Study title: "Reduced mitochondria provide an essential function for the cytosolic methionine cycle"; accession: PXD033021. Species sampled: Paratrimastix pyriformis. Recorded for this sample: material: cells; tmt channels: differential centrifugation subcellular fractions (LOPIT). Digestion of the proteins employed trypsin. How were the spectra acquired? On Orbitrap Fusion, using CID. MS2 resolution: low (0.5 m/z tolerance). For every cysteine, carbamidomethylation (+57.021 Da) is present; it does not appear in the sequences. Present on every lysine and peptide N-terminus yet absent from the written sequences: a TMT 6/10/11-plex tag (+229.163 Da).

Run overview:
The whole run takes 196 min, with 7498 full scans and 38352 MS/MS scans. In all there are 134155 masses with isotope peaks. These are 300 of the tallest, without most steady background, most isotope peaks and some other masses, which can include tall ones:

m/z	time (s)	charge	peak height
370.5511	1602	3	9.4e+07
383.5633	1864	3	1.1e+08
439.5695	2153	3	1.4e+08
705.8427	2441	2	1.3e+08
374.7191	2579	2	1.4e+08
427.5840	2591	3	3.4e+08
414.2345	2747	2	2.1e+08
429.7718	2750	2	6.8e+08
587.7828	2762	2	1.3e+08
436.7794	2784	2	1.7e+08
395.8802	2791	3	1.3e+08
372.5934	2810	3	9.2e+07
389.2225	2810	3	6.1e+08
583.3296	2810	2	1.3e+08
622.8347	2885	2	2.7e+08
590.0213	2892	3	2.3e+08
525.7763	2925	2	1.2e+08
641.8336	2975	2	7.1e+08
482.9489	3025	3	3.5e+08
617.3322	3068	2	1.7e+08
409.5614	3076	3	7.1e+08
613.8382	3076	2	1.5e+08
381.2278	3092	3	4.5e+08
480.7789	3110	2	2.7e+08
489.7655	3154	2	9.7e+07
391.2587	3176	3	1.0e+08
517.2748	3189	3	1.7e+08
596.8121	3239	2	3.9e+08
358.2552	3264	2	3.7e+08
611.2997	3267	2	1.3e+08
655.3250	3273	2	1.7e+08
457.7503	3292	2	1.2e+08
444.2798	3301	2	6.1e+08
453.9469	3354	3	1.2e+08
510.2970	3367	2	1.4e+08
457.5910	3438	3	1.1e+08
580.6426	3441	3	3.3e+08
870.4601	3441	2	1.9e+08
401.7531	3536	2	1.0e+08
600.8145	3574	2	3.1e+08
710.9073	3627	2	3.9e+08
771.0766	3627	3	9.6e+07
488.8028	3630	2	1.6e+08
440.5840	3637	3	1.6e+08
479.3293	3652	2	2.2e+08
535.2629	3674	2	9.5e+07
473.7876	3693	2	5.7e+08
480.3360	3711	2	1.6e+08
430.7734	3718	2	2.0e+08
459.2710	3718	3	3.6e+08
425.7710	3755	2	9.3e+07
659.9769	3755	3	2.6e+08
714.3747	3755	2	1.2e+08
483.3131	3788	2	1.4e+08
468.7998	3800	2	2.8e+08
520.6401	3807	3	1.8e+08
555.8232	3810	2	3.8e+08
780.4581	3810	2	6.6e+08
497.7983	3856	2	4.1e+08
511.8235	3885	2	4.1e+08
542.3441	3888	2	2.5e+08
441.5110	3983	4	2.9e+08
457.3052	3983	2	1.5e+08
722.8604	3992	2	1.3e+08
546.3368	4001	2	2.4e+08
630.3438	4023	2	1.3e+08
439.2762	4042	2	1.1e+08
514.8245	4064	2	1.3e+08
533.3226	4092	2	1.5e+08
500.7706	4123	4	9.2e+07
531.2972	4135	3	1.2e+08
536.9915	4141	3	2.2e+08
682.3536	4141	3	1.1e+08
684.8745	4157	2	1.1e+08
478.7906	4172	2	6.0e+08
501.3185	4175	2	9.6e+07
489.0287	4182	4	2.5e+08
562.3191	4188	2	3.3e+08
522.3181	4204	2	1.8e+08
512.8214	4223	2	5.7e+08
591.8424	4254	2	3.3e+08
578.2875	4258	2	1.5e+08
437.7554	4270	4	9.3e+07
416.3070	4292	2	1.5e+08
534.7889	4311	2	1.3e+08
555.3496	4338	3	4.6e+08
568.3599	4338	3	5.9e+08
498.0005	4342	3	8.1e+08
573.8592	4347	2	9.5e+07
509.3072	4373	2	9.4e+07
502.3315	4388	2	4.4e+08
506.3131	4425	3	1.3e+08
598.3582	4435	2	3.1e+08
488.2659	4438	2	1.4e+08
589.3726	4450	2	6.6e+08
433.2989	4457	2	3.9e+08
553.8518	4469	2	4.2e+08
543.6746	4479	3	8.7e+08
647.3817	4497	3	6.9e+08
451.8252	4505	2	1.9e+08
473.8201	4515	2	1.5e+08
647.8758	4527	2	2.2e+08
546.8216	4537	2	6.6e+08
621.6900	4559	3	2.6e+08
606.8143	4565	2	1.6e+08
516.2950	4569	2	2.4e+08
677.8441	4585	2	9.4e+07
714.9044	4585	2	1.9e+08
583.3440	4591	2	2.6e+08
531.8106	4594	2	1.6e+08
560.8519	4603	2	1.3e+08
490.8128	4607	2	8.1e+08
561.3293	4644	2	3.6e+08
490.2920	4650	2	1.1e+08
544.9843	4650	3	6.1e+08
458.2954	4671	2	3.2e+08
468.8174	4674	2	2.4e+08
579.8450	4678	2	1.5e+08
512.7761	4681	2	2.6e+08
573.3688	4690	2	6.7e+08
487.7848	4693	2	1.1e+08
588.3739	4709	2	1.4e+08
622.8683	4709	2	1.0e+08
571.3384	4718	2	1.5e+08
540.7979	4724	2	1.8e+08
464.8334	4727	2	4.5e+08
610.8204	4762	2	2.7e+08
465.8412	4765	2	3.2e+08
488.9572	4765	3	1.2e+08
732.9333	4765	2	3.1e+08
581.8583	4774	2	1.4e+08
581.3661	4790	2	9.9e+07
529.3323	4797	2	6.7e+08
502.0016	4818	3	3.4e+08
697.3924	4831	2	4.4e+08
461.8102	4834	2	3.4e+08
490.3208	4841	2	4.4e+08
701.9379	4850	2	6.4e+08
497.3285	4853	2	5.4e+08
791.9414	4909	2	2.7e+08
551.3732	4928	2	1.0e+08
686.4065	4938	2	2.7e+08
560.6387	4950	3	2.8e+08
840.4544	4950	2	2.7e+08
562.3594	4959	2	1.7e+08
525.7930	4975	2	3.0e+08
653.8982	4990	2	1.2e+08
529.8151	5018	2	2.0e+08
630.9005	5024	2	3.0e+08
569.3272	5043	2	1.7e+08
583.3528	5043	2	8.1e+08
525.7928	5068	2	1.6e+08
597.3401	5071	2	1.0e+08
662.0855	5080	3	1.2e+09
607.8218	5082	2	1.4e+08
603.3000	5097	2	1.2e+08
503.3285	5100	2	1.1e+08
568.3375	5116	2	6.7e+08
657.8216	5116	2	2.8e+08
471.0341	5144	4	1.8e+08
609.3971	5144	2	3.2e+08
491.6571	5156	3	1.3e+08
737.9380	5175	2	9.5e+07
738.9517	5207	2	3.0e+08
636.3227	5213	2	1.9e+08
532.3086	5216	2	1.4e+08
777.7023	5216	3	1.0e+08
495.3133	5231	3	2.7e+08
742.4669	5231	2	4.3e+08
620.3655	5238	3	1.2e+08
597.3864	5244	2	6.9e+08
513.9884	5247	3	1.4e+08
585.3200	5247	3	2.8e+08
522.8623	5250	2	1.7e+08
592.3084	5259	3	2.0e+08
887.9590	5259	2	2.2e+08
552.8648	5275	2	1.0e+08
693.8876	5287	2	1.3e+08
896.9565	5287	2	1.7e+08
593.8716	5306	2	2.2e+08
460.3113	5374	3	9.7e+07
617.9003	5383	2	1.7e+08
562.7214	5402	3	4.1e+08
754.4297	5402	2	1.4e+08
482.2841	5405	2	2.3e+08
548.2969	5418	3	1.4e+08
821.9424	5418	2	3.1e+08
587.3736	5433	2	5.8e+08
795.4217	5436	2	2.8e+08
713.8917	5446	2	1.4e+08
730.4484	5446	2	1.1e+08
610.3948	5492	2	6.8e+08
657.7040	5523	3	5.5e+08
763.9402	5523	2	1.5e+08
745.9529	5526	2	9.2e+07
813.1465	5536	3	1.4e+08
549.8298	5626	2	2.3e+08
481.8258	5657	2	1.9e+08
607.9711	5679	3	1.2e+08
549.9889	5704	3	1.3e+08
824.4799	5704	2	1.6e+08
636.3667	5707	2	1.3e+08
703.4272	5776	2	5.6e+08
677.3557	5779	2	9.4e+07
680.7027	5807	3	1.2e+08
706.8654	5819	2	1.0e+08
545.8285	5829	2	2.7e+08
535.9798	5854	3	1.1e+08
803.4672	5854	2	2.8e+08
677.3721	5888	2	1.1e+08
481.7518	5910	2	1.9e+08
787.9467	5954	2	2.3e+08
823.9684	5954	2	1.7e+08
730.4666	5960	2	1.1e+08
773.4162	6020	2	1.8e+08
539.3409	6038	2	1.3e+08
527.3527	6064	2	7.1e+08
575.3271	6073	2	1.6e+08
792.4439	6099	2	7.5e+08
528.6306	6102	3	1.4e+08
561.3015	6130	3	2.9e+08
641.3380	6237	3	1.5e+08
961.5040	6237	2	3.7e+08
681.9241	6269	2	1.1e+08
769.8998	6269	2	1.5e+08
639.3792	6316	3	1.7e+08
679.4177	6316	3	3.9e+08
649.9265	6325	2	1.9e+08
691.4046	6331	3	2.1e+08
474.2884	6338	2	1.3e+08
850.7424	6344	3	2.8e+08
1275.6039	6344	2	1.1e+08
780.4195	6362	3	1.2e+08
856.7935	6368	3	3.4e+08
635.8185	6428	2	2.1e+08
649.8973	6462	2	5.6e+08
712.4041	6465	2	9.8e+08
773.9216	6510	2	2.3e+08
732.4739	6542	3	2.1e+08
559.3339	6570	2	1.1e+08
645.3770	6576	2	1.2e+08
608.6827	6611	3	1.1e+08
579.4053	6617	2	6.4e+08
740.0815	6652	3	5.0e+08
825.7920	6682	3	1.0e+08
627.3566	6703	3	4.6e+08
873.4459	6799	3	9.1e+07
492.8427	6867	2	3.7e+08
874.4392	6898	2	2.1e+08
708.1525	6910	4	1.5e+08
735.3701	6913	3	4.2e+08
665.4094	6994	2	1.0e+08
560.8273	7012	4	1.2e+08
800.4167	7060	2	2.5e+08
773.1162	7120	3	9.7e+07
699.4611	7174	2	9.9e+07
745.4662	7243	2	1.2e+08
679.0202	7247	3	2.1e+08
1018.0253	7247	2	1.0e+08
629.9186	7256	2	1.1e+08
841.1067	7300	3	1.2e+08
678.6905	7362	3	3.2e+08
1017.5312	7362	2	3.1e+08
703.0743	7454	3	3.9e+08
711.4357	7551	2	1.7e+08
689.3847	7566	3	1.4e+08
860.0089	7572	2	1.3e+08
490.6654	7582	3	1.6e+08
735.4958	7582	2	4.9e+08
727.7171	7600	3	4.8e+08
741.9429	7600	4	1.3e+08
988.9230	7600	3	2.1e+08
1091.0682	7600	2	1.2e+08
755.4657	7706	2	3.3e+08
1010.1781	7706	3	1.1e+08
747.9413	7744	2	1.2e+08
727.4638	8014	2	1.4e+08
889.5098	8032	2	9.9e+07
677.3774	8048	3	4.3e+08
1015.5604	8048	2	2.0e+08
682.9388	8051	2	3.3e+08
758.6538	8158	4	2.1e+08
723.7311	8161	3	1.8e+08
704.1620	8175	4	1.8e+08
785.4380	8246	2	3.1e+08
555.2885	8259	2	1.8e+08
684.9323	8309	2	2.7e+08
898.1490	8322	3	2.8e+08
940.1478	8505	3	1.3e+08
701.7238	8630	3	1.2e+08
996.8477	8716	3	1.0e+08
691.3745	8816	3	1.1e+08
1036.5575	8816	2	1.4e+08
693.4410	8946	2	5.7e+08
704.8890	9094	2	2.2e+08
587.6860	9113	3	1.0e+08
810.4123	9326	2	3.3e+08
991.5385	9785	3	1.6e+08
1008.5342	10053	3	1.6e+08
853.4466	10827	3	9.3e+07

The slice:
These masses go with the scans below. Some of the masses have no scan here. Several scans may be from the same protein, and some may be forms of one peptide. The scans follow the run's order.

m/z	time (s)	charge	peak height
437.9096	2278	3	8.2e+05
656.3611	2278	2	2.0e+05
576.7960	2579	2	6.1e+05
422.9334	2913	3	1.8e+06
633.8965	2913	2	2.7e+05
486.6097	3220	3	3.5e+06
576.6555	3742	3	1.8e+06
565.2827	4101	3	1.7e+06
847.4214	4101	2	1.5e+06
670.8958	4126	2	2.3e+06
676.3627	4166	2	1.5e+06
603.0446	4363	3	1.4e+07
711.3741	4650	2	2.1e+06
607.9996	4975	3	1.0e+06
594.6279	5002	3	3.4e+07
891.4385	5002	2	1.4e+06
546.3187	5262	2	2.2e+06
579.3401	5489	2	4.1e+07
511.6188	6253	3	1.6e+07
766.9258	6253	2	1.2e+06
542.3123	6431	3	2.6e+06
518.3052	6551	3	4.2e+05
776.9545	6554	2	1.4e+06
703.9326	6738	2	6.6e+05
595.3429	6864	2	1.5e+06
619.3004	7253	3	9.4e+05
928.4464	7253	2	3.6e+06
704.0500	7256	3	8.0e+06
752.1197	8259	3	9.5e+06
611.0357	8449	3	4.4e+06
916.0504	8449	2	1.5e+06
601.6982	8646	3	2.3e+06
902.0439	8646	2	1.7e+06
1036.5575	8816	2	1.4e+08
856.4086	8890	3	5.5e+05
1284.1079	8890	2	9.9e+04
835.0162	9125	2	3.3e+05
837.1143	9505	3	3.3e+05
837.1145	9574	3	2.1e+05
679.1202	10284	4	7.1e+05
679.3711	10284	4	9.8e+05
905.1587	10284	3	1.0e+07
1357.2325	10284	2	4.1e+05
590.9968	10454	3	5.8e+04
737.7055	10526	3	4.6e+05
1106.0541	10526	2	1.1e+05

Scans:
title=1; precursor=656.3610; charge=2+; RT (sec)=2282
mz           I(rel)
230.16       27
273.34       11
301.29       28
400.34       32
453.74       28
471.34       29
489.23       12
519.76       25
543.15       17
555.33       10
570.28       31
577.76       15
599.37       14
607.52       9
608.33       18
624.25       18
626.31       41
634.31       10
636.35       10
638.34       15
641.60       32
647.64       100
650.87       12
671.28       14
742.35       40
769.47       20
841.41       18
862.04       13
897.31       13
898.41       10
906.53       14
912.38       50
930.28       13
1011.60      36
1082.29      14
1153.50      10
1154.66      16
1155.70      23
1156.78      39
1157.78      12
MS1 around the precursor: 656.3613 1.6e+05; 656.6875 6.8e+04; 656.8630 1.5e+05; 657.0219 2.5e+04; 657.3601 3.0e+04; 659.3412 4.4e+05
Ions assigned: 273.34 = a1; 301.29 = b1; 400.34 = b2; 471.34 = b3; 543.15 = y4; 570.28 = b4; 641.60 = b5; 647.64 = parent-H2O^2; 671.28 = y5; 742.35 = y6; 769.47 = b6; 841.41 = y7; 906.53 = b7; 912.38 = y8; 1011.60 = y9
Candidate sequences:
  AVAVAQHACR 99%

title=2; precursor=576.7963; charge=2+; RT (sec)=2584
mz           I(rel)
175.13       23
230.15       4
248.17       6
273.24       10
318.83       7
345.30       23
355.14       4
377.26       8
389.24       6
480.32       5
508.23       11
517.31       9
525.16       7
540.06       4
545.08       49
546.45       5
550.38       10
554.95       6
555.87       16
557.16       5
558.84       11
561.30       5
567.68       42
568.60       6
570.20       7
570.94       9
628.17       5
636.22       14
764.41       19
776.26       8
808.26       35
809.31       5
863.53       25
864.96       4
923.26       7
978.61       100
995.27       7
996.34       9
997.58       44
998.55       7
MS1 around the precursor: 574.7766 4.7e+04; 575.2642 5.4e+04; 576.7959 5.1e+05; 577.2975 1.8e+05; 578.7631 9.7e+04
Ions assigned: 175.13 = y1; 273.24 = y2-NH3; 345.30 = b1; 389.24 = y3; 480.32 = a2; 508.23 = b2; 517.31 = y4; 567.68 = parent-H2O^2; 636.22 = b3; 764.41 = b4; 808.26 = y6; 809.31 = y6+i; 863.53 = b5; 978.61 = b6
Candidate sequences:
  DYQQVDR 99%

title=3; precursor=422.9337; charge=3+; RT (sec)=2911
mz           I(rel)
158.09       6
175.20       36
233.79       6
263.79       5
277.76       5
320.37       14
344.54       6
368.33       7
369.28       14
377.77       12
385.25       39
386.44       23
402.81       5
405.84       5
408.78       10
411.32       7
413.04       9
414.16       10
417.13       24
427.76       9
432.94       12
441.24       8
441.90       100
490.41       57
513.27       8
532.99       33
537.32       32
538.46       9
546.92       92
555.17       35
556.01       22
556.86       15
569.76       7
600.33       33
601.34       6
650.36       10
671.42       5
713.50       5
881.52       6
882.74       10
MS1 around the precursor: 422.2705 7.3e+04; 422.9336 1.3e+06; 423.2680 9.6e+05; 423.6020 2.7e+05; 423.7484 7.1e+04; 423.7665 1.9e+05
Ions assigned: 158.09 = y1-NH3; 175.20 = y1; 277.76 = b3^2; 368.33 = y3-NH3; 377.77 = b5^2; 385.25 = y3; 417.13 = parent-H2O^3; 441.24 = y8^2; 490.41 = b7^2; 513.27 = y4; 546.92 = b8^2; 600.33 = y5; 601.34 = y5+i; 713.50 = y6; 881.52 = y8; 882.74 = b6
Candidate sequences:
  RPAISQPLR 99%

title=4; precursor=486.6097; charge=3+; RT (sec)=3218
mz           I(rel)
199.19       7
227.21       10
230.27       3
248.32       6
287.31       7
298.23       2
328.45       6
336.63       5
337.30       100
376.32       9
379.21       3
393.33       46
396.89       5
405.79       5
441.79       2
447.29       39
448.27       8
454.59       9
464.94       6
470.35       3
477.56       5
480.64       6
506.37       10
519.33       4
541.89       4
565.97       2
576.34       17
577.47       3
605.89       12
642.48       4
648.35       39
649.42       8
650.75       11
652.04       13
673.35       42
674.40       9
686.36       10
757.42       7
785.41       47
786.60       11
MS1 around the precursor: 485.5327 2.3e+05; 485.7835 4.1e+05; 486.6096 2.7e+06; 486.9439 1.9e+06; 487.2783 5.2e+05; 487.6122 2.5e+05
Ions assigned: 337.30 = y4^2; 376.32 = y1; 393.33 = b5^2; 405.79 = y5^2; 447.29 = y2; 470.35 = y6^2; 506.37 = b7^2; 519.33 = b3; 541.89 = b8^2; 576.34 = y3; 577.47 = y3+i; 648.35 = b4; 649.42 = b4+i; 673.35 = y4; 674.40 = y4+i; 785.41 = b5; 786.60 = b5+i
Candidate sequences:
  AFAEHPEAK 99%

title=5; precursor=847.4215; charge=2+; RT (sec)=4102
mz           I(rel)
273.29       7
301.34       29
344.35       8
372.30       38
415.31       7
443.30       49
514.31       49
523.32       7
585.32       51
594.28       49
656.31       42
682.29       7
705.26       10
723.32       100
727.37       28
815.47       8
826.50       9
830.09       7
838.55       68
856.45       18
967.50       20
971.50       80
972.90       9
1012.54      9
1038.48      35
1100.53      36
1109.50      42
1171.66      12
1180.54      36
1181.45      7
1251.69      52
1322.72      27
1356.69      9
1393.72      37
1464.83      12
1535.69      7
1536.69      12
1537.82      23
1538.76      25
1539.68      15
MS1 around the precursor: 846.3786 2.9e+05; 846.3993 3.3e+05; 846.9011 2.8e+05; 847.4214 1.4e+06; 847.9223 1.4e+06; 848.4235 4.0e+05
Ions assigned: 273.29 = a1; 301.34 = b1; 344.35 = a2; 372.30 = b2; 415.31 = a3; 443.30 = b3; 514.31 = b4; 523.32 = y4; 585.32 = b5; 594.28 = y5; 656.31 = b6; 705.26 = y6-H2O; 723.32 = y6; 727.37 = b7; 838.55 = parent-H2O^2; 856.45 = b8; 967.50 = y8; 971.50 = b9; 1038.48 = y9; 1100.53 = b10; 1109.50 = y10; 1171.66 = b11; 1180.54 = y11; 1181.45 = y11+i; 1251.69 = y12; 1322.72 = y13; 1356.69 = b13; 1393.72 = y14
Candidate sequences:
  AAAAAAAEDEAGQYR 99%

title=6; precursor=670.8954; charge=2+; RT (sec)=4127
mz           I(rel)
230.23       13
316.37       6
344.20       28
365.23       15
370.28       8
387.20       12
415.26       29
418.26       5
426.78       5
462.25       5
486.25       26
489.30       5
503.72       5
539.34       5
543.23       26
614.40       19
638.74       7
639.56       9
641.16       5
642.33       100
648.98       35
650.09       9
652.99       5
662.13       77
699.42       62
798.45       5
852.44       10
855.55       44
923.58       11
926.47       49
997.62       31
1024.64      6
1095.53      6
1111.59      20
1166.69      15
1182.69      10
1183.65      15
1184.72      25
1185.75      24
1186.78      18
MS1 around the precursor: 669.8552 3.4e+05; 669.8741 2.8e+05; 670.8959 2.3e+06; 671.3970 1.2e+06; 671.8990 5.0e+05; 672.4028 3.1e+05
Ions assigned: 316.37 = a1; 344.20 = b1; 387.20 = a2; 415.26 = b2; 418.26 = y4; 486.25 = b3; 489.30 = y5; 543.23 = b4; 614.40 = a5; 642.33 = b5; 662.13 = parent-H2O^2; 699.42 = y7; 798.45 = y8; 852.44 = b7; 855.55 = y9; 923.58 = b8; 926.47 = y10; 997.62 = y11; 1024.64 = b9; 1095.53 = b10; 1166.69 = b11
Candidate sequences:
  NAAGVPLATAAR 99%

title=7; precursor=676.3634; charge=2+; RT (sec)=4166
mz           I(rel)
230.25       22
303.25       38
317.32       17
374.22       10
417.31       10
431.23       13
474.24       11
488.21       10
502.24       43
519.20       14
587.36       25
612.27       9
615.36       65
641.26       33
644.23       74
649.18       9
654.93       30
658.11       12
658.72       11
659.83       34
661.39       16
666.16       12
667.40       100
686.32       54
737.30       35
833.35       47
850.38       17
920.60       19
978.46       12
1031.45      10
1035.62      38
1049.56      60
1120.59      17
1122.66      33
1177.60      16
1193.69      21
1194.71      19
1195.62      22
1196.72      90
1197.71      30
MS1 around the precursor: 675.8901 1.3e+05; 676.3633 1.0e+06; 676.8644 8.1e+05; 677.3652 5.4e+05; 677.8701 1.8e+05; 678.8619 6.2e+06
Ions assigned: 303.25 = y3; 317.32 = b1; 374.22 = b2; 431.23 = b3; 474.24 = a4; 502.24 = b4; 519.20 = y5; 587.36 = a5; 615.36 = b5; 666.16 = y6; 667.40 = parent-H2O^2; 686.32 = b6; 737.30 = y7; 833.35 = b7; 850.38 = y8; 920.60 = b8; 978.46 = y10; 1031.45 = b9-H2O; 1035.62 = y11; 1049.56 = b9; 1120.59 = b10; 1177.60 = b11
Candidate sequences:
  SGGAIAFSEAGR 99%

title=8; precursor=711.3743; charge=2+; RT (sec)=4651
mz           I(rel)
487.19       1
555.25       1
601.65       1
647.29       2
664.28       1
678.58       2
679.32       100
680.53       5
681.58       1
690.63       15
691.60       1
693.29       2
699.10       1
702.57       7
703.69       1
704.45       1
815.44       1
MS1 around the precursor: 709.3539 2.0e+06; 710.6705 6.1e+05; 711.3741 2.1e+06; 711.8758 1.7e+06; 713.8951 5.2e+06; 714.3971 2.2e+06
Ions assigned: 702.57 = parent-H2O^2
Candidate sequences:
  EQVSAVM(+15.99)AWR 60%

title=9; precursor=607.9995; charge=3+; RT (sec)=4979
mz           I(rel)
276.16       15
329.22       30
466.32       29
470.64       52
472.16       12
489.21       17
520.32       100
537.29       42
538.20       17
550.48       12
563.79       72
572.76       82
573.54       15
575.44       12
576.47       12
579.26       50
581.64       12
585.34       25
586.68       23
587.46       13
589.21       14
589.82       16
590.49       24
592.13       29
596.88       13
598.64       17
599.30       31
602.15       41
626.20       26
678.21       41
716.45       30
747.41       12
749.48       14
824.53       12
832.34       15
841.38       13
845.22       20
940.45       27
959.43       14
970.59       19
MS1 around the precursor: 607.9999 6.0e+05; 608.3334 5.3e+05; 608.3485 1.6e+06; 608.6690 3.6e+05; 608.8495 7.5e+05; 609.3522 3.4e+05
Ions assigned: 329.22 = y3; 466.32 = y4; 472.16 = b2; 489.21 = y9^2; 537.29 = b7^2; 563.79 = b8-H2O^2; 572.76 = b8^2; 579.26 = y5; 585.34 = b3; 602.15 = parent-H2O^3; 678.21 = y6; 716.45 = b4; 747.41 = b11^2; 749.48 = y7; 824.53 = b13^2; 959.43 = b6
Candidate sequences:
  EIIMENNAVIHGPR 99%

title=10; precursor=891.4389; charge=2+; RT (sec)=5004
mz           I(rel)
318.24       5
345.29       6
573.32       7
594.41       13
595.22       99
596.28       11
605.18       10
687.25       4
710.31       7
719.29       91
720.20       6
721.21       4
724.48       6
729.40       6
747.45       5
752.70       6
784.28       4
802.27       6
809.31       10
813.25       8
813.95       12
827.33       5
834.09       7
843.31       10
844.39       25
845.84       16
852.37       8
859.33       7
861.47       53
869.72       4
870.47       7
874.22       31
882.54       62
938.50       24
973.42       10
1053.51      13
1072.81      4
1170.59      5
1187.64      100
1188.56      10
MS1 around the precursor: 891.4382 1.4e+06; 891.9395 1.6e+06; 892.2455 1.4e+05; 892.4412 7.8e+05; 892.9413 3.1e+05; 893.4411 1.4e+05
Ions assigned: 318.24 = y2-NH3; 345.29 = b1; 573.32 = b3; 594.41 = b8^2; 595.22 = y4; 596.28 = y4+i; 605.18 = y9^2; 710.31 = y5; 719.29 = y11^2; 724.48 = b10^2; 729.40 = b4; 809.31 = y6; 827.33 = b5-NH3; 844.39 = b5; 882.54 = parent-H2O^2; 938.50 = y7; 973.42 = b6; 1053.51 = y8; 1170.59 = b8-NH3; 1187.64 = b8; 1188.56 = b8+i
Candidate sequences:
  DVERDEVDFICR 99%

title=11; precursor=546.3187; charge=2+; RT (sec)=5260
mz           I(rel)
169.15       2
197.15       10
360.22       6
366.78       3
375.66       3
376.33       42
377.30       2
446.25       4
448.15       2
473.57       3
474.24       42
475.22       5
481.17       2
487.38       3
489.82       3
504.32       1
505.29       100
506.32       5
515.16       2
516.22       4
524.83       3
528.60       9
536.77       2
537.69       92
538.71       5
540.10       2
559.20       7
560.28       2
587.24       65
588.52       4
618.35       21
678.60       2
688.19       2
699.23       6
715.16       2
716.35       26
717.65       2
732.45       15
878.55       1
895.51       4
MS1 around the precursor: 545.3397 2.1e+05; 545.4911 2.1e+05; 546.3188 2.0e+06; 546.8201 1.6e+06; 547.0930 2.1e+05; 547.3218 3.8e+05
Ions assigned: no ion series assigned
Candidate sequences: no reliable match

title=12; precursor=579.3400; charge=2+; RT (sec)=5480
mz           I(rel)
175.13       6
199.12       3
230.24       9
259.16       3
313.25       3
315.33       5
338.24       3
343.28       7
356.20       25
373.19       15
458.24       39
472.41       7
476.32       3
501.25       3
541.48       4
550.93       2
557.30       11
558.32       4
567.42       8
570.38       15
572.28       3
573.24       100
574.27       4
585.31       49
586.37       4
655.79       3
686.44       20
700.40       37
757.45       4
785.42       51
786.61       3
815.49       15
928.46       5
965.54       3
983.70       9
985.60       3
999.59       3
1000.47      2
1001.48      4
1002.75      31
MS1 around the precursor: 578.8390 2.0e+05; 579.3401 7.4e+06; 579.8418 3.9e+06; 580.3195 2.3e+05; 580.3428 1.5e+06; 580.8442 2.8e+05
Ions assigned: 175.13 = y1; 259.16 = y2-NH3; 315.33 = a1; 343.28 = b1; 356.20 = y3-NH3; 373.19 = y3; 458.24 = b2; 472.41 = y4; 567.42 = y5-H2O; 570.38 = parent-H2O^2; 573.24 = b3; 574.27 = b3+i; 585.31 = y5; 586.37 = y5+i; 686.44 = b4; 700.40 = y6; 757.45 = a5; 785.42 = b5; 786.61 = b5+i; 815.49 = y7; 965.54 = b7-H2O; 983.70 = b7
Candidate sequences:
  IDDIVPTR 99%

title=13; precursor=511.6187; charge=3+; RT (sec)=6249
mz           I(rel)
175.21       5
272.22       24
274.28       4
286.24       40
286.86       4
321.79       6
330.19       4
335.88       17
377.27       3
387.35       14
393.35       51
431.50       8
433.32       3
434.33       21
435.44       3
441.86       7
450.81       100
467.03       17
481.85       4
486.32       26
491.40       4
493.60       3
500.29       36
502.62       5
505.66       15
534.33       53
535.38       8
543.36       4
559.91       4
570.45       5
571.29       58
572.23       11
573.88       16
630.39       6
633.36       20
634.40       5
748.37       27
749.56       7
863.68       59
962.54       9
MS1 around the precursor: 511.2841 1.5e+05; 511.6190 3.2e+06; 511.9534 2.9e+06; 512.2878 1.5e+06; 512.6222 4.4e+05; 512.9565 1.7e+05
Ions assigned: 175.21 = y1; 274.28 = y2; 286.24 = b3^2; 335.88 = b4^2; 377.27 = b1; 387.35 = y3; 393.35 = b5^2; 434.33 = b2; 435.44 = b2+i; 441.86 = b6-H2O^2; 450.81 = b6^2; 481.85 = y8^2; 491.40 = b7-H2O^2; 500.29 = b7^2; 505.66 = parent-H2O^3; 534.33 = y4; 535.38 = y4+i; 543.36 = a3; 571.29 = b3; 572.23 = b3+i; 573.88 = b8^2; 630.39 = b9^2; 633.36 = y5; 634.40 = y5+i; 748.37 = y6; 749.56 = y6+i; 863.68 = y7; 962.54 = y8
Candidate sequences:
  FGHVDDVFIVR 99%

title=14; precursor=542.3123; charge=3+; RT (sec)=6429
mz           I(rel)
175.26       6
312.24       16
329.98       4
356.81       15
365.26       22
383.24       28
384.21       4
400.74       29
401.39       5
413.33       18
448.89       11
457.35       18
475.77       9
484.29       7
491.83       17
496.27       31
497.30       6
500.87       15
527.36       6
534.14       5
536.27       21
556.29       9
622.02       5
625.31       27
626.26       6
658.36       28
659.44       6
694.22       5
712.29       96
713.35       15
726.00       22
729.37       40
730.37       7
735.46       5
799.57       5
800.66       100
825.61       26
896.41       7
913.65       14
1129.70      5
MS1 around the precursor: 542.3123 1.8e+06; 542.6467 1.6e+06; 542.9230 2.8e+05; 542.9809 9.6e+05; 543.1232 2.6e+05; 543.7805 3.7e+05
Ions assigned: 175.26 = y1; 312.24 = y2; 356.81 = y6^2; 365.26 = y3-H2O or b5^2; 383.24 = y3; 384.21 = y3+i; 400.74 = b6^2; 413.33 = y7^2; 448.89 = y8^2; 457.35 = b7^2; 484.29 = y9^2; 491.83 = b8-H2O^2; 496.27 = y4; 497.30 = y4+i; 500.87 = b8^2; 527.36 = b3-H2O; 536.27 = parent-H2O^3; 556.29 = b9-H2O^2; 622.02 = b10^2; 625.31 = y5; 626.26 = y5+i; 658.36 = b4; 659.44 = b4+i; 712.29 = y6; 713.35 = y6+i; 726.00 = b12^2; 729.37 = b5; 730.37 = b5+i; 800.66 = b6; 825.61 = y7; 896.41 = y8; 913.65 = b7; 1129.70 = b9
Candidate sequences:
  ISDIAAISEIAHR 99%

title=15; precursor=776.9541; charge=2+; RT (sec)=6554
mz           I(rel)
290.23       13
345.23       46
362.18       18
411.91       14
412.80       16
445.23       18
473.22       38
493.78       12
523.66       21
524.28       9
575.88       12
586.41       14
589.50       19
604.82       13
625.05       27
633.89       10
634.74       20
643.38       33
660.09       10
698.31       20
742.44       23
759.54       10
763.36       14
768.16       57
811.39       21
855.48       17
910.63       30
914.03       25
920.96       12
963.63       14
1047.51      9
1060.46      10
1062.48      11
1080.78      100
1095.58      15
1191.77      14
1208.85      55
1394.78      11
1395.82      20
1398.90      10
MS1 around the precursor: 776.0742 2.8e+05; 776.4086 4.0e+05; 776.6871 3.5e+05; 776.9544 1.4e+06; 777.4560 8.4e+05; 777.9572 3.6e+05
Ions assigned: 345.23 = y3 or b1; 445.23 = a2; 473.22 = b2; 586.41 = y5; 604.82 = y11^2; 643.38 = y6; 698.31 = b4; 742.44 = y7; 768.16 = parent-H2O^2; 811.39 = b5; 855.48 = y8; 910.63 = b6; 1080.78 = y10; 1095.58 = b8; 1191.77 = y11-NH3 or b9-NH3; 1208.85 = y11
Candidate sequences:
  DQPQLVGQLLGR 99%

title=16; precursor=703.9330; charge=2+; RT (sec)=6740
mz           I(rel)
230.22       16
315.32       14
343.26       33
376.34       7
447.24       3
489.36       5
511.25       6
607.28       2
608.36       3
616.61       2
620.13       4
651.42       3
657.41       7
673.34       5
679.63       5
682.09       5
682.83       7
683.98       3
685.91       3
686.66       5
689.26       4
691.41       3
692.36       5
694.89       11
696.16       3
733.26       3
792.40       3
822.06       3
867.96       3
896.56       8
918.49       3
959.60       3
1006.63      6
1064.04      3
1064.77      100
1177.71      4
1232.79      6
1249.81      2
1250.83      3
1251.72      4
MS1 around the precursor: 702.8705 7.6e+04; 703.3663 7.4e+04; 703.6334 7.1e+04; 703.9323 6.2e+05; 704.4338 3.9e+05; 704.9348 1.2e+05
Ions assigned: 315.32 = a1; 343.26 = b1; 511.25 = b3; 608.36 = b4; 694.89 = parent-H2O^2; 792.40 = b6; 896.56 = y8; 1006.63 = b8; 1064.77 = y10; 1232.79 = b10
Candidate sequences:
  LPAPLATLPER 90%

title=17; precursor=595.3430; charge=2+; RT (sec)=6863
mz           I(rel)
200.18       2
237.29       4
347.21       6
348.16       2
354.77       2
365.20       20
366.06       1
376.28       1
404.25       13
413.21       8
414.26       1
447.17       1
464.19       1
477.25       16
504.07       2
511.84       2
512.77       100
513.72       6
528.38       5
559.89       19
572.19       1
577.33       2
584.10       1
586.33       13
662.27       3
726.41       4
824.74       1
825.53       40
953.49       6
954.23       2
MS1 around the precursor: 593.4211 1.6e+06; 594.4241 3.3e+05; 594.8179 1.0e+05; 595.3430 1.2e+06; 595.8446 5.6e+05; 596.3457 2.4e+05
Ions assigned: 237.29 = y2; 347.21 = y3-H2O; 365.20 = y3; 366.06 = y3+i; 528.38 = b3; 586.33 = parent-H2O^2; 662.27 = y6; 726.41 = b5; 825.53 = b6; 953.49 = b7
Candidate sequences:
  IANPTVQAF 99%

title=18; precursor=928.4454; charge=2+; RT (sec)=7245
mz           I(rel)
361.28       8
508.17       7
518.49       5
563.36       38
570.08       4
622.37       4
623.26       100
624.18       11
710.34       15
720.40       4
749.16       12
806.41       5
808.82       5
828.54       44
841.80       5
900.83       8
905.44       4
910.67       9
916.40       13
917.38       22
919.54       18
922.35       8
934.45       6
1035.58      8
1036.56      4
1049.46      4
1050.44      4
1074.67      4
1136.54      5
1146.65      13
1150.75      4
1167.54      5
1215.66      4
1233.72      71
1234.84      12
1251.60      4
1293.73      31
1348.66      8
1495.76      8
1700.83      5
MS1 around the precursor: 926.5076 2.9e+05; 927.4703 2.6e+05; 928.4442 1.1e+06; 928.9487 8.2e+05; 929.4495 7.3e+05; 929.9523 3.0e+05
Ions assigned: 361.28 = b1; 508.17 = b2; 563.36 = y5; 623.26 = b3; 624.18 = b3+i; 710.34 = b4; 806.41 = y8; 905.44 = b6-NH3; 916.40 = y9-H2O; 917.38 = y9-NH3; 919.54 = parent-H2O^2; 922.35 = b6; 934.45 = y9; 1049.46 = y10; 1050.44 = b7; 1146.65 = y11; 1215.66 = y12-H2O; 1233.72 = y12; 1234.84 = y12+i; 1293.73 = b10; 1348.66 = y13; 1495.76 = y14
Candidate sequences:
  MFDSPDQGADLFAGR 99%

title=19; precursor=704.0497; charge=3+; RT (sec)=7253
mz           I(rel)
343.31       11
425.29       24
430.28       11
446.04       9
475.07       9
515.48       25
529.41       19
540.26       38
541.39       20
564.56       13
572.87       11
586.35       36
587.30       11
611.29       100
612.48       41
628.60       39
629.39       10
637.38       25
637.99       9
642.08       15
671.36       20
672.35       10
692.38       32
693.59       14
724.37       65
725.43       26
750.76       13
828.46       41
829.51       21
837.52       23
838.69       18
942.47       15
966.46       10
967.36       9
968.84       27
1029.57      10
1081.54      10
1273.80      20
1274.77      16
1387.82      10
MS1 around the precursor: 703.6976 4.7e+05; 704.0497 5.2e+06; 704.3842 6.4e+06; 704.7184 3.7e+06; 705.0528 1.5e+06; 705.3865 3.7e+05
Ions assigned: 343.31 = b1; 425.29 = y3; 430.28 = b2; 515.48 = b8^2; 529.41 = b3; 540.26 = y4; 572.87 = b9^2; 586.35 = b4; 587.30 = b4+i; 611.29 = y5; 612.48 = y5+i; 628.60 = b10-H2O^2; 637.38 = b10^2; 642.08 = y11^2; 724.37 = y6; 725.43 = y6+i; 750.76 = b12^2; 828.46 = b6; 829.51 = b6+i; 837.52 = y7; 942.47 = b7; 966.46 = y8; 968.84 = b16^2; 1029.57 = b8; 1081.54 = y9
Candidate sequences:
  ISVGLENSDELIADLHR 99%

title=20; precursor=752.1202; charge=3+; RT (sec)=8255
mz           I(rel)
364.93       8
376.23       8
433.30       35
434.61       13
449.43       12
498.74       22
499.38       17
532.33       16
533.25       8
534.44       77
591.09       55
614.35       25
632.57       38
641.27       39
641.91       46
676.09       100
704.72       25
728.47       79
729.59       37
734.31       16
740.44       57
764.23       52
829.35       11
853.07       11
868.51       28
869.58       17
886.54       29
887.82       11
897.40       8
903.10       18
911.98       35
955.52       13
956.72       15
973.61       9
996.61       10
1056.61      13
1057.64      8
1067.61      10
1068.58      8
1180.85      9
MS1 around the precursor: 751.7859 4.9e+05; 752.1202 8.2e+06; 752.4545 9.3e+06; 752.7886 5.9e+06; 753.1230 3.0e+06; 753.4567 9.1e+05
Ions assigned: no ion series assigned
Candidate sequences: none found

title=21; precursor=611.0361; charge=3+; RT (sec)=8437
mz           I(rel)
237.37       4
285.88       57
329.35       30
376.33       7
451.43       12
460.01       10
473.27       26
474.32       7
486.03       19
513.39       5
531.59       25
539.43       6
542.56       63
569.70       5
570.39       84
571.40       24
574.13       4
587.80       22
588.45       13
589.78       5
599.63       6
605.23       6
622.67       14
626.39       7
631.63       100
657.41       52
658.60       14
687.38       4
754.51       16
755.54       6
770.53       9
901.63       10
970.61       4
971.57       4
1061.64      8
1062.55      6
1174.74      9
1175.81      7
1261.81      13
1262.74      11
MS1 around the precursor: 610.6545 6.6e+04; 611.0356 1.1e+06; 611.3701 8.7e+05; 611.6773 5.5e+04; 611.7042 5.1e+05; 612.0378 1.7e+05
Ions assigned: 237.37 = y2^2; 285.88 = y3^2; 329.35 = y4^2; 376.33 = y1; 451.43 = b6^2; 473.27 = y2; 474.32 = y2+i; 513.39 = b3; 531.59 = b7^2; 539.43 = y7^2; 570.39 = y3; 571.40 = y3+i; 587.80 = b8^2; 605.23 = parent-H2O^3; 622.67 = b9-H2O^2; 626.39 = b4; 631.63 = b9^2; 657.41 = y4; 658.60 = y4+i; 754.51 = b5; 755.54 = b5+i; 770.53 = y5; 901.63 = b6; 1061.64 = b7; 1062.55 = b7+i; 1174.74 = b8; 1175.81 = b8+i; 1261.81 = b9; 1262.74 = b9+i
Candidate sequences:
  IGLIQFCISPPK 99%

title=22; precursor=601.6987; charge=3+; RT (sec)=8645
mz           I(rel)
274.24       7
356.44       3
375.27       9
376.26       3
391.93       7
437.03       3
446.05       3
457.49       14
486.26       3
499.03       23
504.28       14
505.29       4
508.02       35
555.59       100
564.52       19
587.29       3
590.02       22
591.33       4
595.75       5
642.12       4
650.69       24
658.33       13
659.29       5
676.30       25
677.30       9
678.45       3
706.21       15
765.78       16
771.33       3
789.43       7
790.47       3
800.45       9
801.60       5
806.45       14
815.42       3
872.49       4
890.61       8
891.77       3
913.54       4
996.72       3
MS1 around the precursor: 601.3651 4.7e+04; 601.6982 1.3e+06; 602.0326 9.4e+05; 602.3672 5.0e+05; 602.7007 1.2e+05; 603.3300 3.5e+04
Ions assigned: 274.24 = y2; 375.27 = y3; 376.26 = y3+i; 457.49 = b7^2; 486.26 = y4-H2O; 499.03 = b8-H2O^2; 504.28 = y4; 505.29 = y4+i; 508.02 = b8^2; 555.59 = b9-H2O^2; 564.52 = b9^2; 587.29 = y5-H2O; 650.69 = b11^2; 658.33 = y6-H2O; 676.30 = y6; 677.30 = y6+i; 706.21 = b12-H2O^2; 765.78 = b13^2; 789.43 = y7; 790.47 = y7+i; 800.45 = b6; 801.60 = b6+i; 806.45 = b14-H2O^2 or b14-NH3^2; 872.49 = y8-H2O; 890.61 = y8; 891.77 = y8+i; 913.54 = b7
Candidate sequences:
  LVSLSAITLATETVR 99%

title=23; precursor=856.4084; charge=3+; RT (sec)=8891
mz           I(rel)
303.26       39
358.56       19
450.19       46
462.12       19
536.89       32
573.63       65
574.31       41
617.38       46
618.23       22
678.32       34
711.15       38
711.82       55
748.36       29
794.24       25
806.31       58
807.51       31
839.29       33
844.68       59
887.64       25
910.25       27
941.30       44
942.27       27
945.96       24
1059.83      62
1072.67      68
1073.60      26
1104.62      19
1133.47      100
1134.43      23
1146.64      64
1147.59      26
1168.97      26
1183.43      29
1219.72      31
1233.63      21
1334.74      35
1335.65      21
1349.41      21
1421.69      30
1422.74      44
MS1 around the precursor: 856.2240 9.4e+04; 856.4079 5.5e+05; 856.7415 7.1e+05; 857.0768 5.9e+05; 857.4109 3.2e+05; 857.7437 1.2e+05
Relative to scan 18, this peptide measures about 711.33 Da heavier. Shared peaks include scan 18's y8, y11 and y12. Moved by the same mass: that scan's b1 to 1072.67 (b7 here), b2 to 1219.72 (b8 here), b3 to 1334.74 (b9 here), b4 to 1421.69 (b10 here).
Ions assigned: 303.26 = y3; 450.19 = y4; 573.63 = y11^2; 617.38 = y12^2; 678.32 = y6; 711.82 = b10^2; 748.36 = y14^2; 794.24 = b5; 806.31 = y8; 887.64 = y16^2; 910.25 = b14^2; 941.30 = b6; 942.27 = b6+i; 1059.83 = b17^2; 1072.67 = b7; 1073.60 = b7+i; 1133.47 = b18^2; 1146.64 = y11; 1147.59 = y11+i; 1168.97 = b19^2; 1219.72 = b8; 1233.63 = y12; 1334.74 = b9; 1335.65 = b9+i; 1421.69 = b10
Candidate sequences:
  FQTSTFMFDSPDQGADLFAGR 99%

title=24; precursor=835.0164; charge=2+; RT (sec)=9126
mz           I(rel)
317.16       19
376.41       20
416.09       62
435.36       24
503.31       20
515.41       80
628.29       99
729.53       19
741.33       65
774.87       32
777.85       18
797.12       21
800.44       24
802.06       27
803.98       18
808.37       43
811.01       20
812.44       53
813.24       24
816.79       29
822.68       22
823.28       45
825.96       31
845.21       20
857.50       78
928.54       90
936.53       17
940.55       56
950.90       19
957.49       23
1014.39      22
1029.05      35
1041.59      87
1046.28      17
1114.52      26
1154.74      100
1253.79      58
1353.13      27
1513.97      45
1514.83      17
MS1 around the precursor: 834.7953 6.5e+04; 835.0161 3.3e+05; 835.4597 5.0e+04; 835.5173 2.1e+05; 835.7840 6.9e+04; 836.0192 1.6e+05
Ions assigned: 317.16 = b1; 416.09 = b2; 503.31 = y5; 515.41 = b3; 628.29 = b4; 729.53 = y7; 741.33 = b5; 800.44 = y8; 812.44 = b6; 825.96 = parent-H2O^2; 857.50 = y9; 928.54 = y10; 940.55 = b8; 1041.59 = y11; 1154.74 = y12; 1253.79 = y13
Candidate sequences:
  SVVIIAGALLGAAER 99%

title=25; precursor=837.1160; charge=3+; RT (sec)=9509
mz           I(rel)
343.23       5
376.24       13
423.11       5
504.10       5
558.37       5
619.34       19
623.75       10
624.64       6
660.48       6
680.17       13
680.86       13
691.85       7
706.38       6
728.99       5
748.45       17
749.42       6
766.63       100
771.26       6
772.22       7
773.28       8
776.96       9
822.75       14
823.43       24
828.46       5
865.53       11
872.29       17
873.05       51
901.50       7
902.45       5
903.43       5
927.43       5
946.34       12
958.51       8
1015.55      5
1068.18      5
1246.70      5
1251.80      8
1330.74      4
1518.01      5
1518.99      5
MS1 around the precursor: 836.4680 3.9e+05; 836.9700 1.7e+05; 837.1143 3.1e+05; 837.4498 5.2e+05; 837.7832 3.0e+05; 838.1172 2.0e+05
Ions assigned: 343.23 = b1; 376.24 = y1; 558.37 = b9-H2O^2; 619.34 = y3; 623.75 = b10^2 or y9-H2O^2; 680.17 = y10-H2O^2 or b11^2; 728.99 = b12-H2O^2; 748.45 = y4-H2O; 766.63 = b13^2 or y4; 822.75 = b14^2; 865.53 = y5; 872.29 = b15^2; 946.34 = b16^2; 1246.70 = b10
Candidate sequences:
  LGGAMEDTELIDGLVFN(+0.98)QK 60%
  LGGAMEDTELIDGLVFNQ(+0.98)K 30%
The doubt is over which residue is modified.

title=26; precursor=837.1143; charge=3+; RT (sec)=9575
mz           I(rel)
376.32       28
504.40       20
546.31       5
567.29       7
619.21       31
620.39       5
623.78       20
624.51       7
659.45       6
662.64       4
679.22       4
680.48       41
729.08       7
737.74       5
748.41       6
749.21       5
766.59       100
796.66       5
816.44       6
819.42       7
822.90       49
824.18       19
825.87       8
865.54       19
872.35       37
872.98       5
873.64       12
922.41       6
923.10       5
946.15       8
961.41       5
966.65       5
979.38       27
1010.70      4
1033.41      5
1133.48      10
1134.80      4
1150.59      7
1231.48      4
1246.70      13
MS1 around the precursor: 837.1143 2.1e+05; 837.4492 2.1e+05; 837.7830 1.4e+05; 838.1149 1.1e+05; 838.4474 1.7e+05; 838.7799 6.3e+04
Ions assigned: 376.32 = y1; 504.40 = y2; 567.29 = b9^2; 619.21 = y3; 620.39 = y3+i; 659.45 = b5; 680.48 = b11^2; 729.08 = b12-H2O^2; 748.41 = y4-H2O; 766.59 = b13^2 or y4; 822.90 = b14^2; 865.54 = y5; 872.35 = b15^2; 946.15 = b16^2; 1133.48 = b9; 1150.59 = y8; 1246.70 = b10
Candidate sequences:
  LGGAMEDTELIDGLVFN(+0.98)QK 90%
  LGGAMEDTELIDGLVFNQ(+0.98)K 10%
The doubt is over which residue is modified.

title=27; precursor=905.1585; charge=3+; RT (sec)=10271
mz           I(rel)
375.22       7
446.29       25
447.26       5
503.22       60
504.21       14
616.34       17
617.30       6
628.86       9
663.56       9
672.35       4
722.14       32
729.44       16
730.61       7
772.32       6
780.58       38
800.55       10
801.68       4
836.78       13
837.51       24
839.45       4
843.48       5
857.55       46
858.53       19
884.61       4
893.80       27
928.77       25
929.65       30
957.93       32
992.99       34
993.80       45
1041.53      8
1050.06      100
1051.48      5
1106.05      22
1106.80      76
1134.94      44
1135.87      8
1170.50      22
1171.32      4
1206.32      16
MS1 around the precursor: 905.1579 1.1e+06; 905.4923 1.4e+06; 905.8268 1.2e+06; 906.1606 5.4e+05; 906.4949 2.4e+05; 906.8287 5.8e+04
Compared with scan 24, this peptide measures about 1044.44 Da heavier. Shared peaks include that scan's y5, y7, y8, y9 and y11.
Ions assigned: 375.22 = y3; 446.29 = y4; 447.26 = y4+i; 503.22 = y5; 504.21 = y5+i; 616.34 = y6; 617.30 = y6+i; 722.14 = b13-H2O^2; 729.44 = y7; 730.61 = y7+i; 772.32 = b5; 780.58 = b14^2; 800.55 = y8; 801.68 = y8+i; 836.78 = b15^2; 839.45 = y9-H2O; 843.48 = b6; 857.55 = y9; 858.53 = y9+i; 884.61 = b16-H2O^2; 893.80 = b16^2; 928.77 = y10 or b17^2; 957.93 = b18^2; 992.99 = b19^2; 1041.53 = y11; 1050.06 = b20^2; 1106.05 = b21^2; 1134.94 = b22^2; 1170.50 = b23^2
Candidate sequences:
  AQDVEAGDGTTSVVIIAGALLGAAER 90%

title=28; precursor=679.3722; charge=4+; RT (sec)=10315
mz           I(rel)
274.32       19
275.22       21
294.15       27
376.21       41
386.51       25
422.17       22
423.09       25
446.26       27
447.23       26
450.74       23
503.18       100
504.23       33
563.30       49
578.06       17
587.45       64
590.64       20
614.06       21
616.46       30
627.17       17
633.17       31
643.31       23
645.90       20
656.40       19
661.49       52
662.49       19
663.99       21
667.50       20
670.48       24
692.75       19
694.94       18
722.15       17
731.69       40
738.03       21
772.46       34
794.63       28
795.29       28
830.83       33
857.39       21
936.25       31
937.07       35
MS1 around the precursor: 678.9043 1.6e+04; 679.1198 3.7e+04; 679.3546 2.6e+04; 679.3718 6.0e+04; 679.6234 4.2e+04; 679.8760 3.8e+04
Ions assigned: 446.26 = y4; 503.18 = y5; 504.23 = y5+i; 578.06 = y12^2; 616.46 = y6; 627.17 = y13^2; 643.31 = b4; 772.46 = b5; 857.39 = y9; 936.25 = y20^2
Candidate sequences:
  AQDVEAGDGTTSVVIIAGALLGAAER with an M+1 precursor 90%

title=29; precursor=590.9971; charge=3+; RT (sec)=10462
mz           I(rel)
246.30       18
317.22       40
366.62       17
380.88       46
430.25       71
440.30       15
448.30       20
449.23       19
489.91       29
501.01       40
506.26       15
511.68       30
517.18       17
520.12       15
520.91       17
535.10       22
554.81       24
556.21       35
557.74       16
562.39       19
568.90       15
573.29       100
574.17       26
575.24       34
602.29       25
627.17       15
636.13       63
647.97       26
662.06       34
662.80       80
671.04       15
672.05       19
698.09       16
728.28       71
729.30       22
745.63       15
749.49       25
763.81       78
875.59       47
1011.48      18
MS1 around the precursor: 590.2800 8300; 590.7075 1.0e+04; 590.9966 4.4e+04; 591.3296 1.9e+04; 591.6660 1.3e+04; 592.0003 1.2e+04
Ions assigned: 246.30 = y2; 317.22 = y3; 430.25 = y4; 448.30 = b2; 506.26 = y9^2; 511.68 = b7^2; 602.29 = y6; 636.13 = b9^2; 698.09 = y13^2; 728.28 = b11^2; 749.49 = y7; 763.81 = b12^2; 875.59 = b6; 1011.48 = y9
Candidate sequences:
  FAQAIDFFTALAAR 99%

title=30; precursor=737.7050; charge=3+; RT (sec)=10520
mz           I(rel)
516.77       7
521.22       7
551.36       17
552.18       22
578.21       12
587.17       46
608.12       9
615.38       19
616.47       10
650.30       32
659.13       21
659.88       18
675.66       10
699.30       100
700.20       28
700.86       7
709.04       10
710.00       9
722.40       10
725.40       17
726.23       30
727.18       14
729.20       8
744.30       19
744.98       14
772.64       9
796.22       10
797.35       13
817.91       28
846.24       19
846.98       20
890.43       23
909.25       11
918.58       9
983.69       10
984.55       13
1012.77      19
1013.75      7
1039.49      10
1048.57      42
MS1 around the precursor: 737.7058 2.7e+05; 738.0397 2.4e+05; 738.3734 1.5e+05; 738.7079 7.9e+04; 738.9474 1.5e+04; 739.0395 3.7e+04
Ions assigned: 521.22 = y6; 578.21 = y7; 615.38 = b10^2; 659.13 = b4 or b11^2; 699.30 = b12-H2O^2; 725.40 = y8; 744.30 = b13^2 or a5; 796.22 = y9; 846.24 = b15^2; 983.69 = b18^2; 1039.49 = y12
Candidate sequences:
  IMANIEEAAGSVAFGSGMGAV 90%

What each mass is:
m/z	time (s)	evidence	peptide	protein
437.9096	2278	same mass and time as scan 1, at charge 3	AVAVAQHACR	Chs5-Arf1p-binding protein BUD7/BCH1 (A0ABQ8UGX9)
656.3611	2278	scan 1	AVAVAQHACR	Chs5-Arf1p-binding protein BUD7/BCH1 (A0ABQ8UGX9)
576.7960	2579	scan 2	DYQQVDR	T-complex protein 1 subunit delta (A0ABQ8UA52)
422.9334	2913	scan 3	RPAISQPLR	RRM domain-containing protein (A0ABQ8UEJ0)
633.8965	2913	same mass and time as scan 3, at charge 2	RPAISQPLR	RRM domain-containing protein (A0ABQ8UEJ0)
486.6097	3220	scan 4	AFAEHPEAK	Methionine gamma-lyase (A0ABQ8UQM8)
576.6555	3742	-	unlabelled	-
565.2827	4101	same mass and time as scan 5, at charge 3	AAAAAAAEDEAGQYR	MAP/microtubule affinity-regulating kinase 3 (A0ABQ8UQG4)
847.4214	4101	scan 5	AAAAAAAEDEAGQYR	MAP/microtubule affinity-regulating kinase 3 (A0ABQ8UQG4)
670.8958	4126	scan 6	NAAGVPLATAAR	MAP/microtubule affinity-regulating kinase 3 (A0ABQ8UQG4)
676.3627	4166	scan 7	SGGAIAFSEAGR	Uncharacterized protein (A0ABQ8UTE6)
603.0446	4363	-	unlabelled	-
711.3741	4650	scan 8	EQVSAVM(+15.99)AWR (uncertain)	Methionine gamma-lyase (A0ABQ8UQM8), if the peptide is right
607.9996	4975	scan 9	EIIMENNAVIHGPR	Uncharacterized protein (A0ABQ8UTE6)
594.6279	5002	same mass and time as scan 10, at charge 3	DVERDEVDFICR	T-complex protein 1 subunit delta (A0ABQ8UA52)
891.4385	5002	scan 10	DVERDEVDFICR	T-complex protein 1 subunit delta (A0ABQ8UA52)
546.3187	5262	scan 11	unlabelled	-
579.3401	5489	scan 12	IDDIVPTR	T-complex protein 1 subunit delta (A0ABQ8UA52)
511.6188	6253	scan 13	FGHVDDVFIVR	RRM domain-containing protein (A0ABQ8UEJ0)
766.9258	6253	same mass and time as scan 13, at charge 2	FGHVDDVFIVR	RRM domain-containing protein (A0ABQ8UEJ0)
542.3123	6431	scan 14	ISDIAAISEIAHR	Methionine gamma-lyase (A0ABQ8UQM8)
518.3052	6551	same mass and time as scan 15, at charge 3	DQPQLVGQLLGR	RRM domain-containing protein (A0ABQ8UEJ0)
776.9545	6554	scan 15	DQPQLVGQLLGR	RRM domain-containing protein (A0ABQ8UEJ0)
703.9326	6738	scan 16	LPAPLATLPER	Uncharacterized protein (A0ABQ8UTE6)
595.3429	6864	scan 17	IANPTVQAF	Methionine gamma-lyase (A0ABQ8UQM8)
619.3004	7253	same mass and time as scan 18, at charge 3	MFDSPDQGADLFAGR	Methionine gamma-lyase (A0ABQ8UQM8)
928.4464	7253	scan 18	MFDSPDQGADLFAGR	Methionine gamma-lyase (A0ABQ8UQM8)
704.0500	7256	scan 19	ISVGLENSDELIADLHR	Methionine gamma-lyase (A0ABQ8UQM8)
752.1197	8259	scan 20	unlabelled	-
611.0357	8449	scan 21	IGLIQFCISPPK	T-complex protein 1 subunit delta (A0ABQ8UA52)
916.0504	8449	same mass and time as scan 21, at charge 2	IGLIQFCISPPK	T-complex protein 1 subunit delta (A0ABQ8UA52)
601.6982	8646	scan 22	LVSLSAITLATETVR	T-complex protein 1 subunit delta (A0ABQ8UA52)
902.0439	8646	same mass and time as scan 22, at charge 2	LVSLSAITLATETVR	T-complex protein 1 subunit delta (A0ABQ8UA52)
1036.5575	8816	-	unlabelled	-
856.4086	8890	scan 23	FQTSTFMFDSPDQGADLFAGR	Methionine gamma-lyase (A0ABQ8UQM8)
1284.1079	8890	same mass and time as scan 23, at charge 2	FQTSTFMFDSPDQGADLFAGR	Methionine gamma-lyase (A0ABQ8UQM8)
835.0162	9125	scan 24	SVVIIAGALLGAAER	T-complex protein 1 subunit delta (A0ABQ8UA52)
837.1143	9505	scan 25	LGGAMEDTELIDGLVFN(+0.98)QK (site uncertain)	T-complex protein 1 subunit delta (A0ABQ8UA52)
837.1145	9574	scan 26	LGGAMEDTELIDGLVFN(+0.98)QK (site uncertain)	T-complex protein 1 subunit delta (A0ABQ8UA52)
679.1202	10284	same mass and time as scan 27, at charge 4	AQDVEAGDGTTSVVIIAGALLGAAER	T-complex protein 1 subunit delta (A0ABQ8UA52)
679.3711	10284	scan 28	AQDVEAGDGTTSVVIIAGALLGAAER with an M+1 precursor	T-complex protein 1 subunit delta (A0ABQ8UA52)
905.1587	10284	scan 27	AQDVEAGDGTTSVVIIAGALLGAAER	T-complex protein 1 subunit delta (A0ABQ8UA52)
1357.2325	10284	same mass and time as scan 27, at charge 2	AQDVEAGDGTTSVVIIAGALLGAAER	T-complex protein 1 subunit delta (A0ABQ8UA52)
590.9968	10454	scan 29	FAQAIDFFTALAAR	Chs5-Arf1p-binding protein BUD7/BCH1 (A0ABQ8UGX9)
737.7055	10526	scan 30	IMANIEEAAGSVAFGSGMGAV	Methionine gamma-lyase (A0ABQ8UQM8)
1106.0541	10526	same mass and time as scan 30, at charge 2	IMANIEEAAGSVAFGSGMGAV	Methionine gamma-lyase (A0ABQ8UQM8)

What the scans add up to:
- Scans 1 and 29: 2 peptides of Chs5-Arf1p-binding protein BUD7/BCH1 (PAPYR_5687, A0ABQ8UGX9). These scans cover residues 510-523 and 625-634 of its 1363 residues.
- Scans 2, 10, 12, 21, 22, 24, 25, 26, 27 and 28: 8 peptides of T-complex protein 1 subunit delta (PAPYR_8727, A0ABQ8UA52). These scans cover residues 75-100, 192-210, 226-237, 248-254, 307-318, 492-506 and 511-518 of its 518 residues.
- Scans 3, 13 and 15: 3 peptides of RRM domain-containing protein (PAPYR_6800, A0ABQ8UEJ0). These scans cover residues 61-69, 305-316 and 459-469 of its 1067 residues.
- Scans 4, 14, 17, 18, 19, 23 and 30: 7 peptides of Methionine gamma-lyase (PAPYR_5066, A0ABQ8UQM8). These scans cover residues 83-103, 112-120, 123-143, 196-204, 218-230 and 425-441 of its 450 residues. Scan 8 may belong here too.
- Scans 5 and 6: 2 peptides of MAP/microtubule affinity-regulating kinase 3 (PAPYR_3677, A0ABQ8UQG4). These scans cover residues 306-320 and 410-421 of its 441 residues.
- Scans 7, 9 and 16: 3 peptides of Uncharacterized protein (PAPYR_3076, A0ABQ8UTE6). These scans cover residues 23-36, 151-162 and 1548-1558 of its 1648 residues.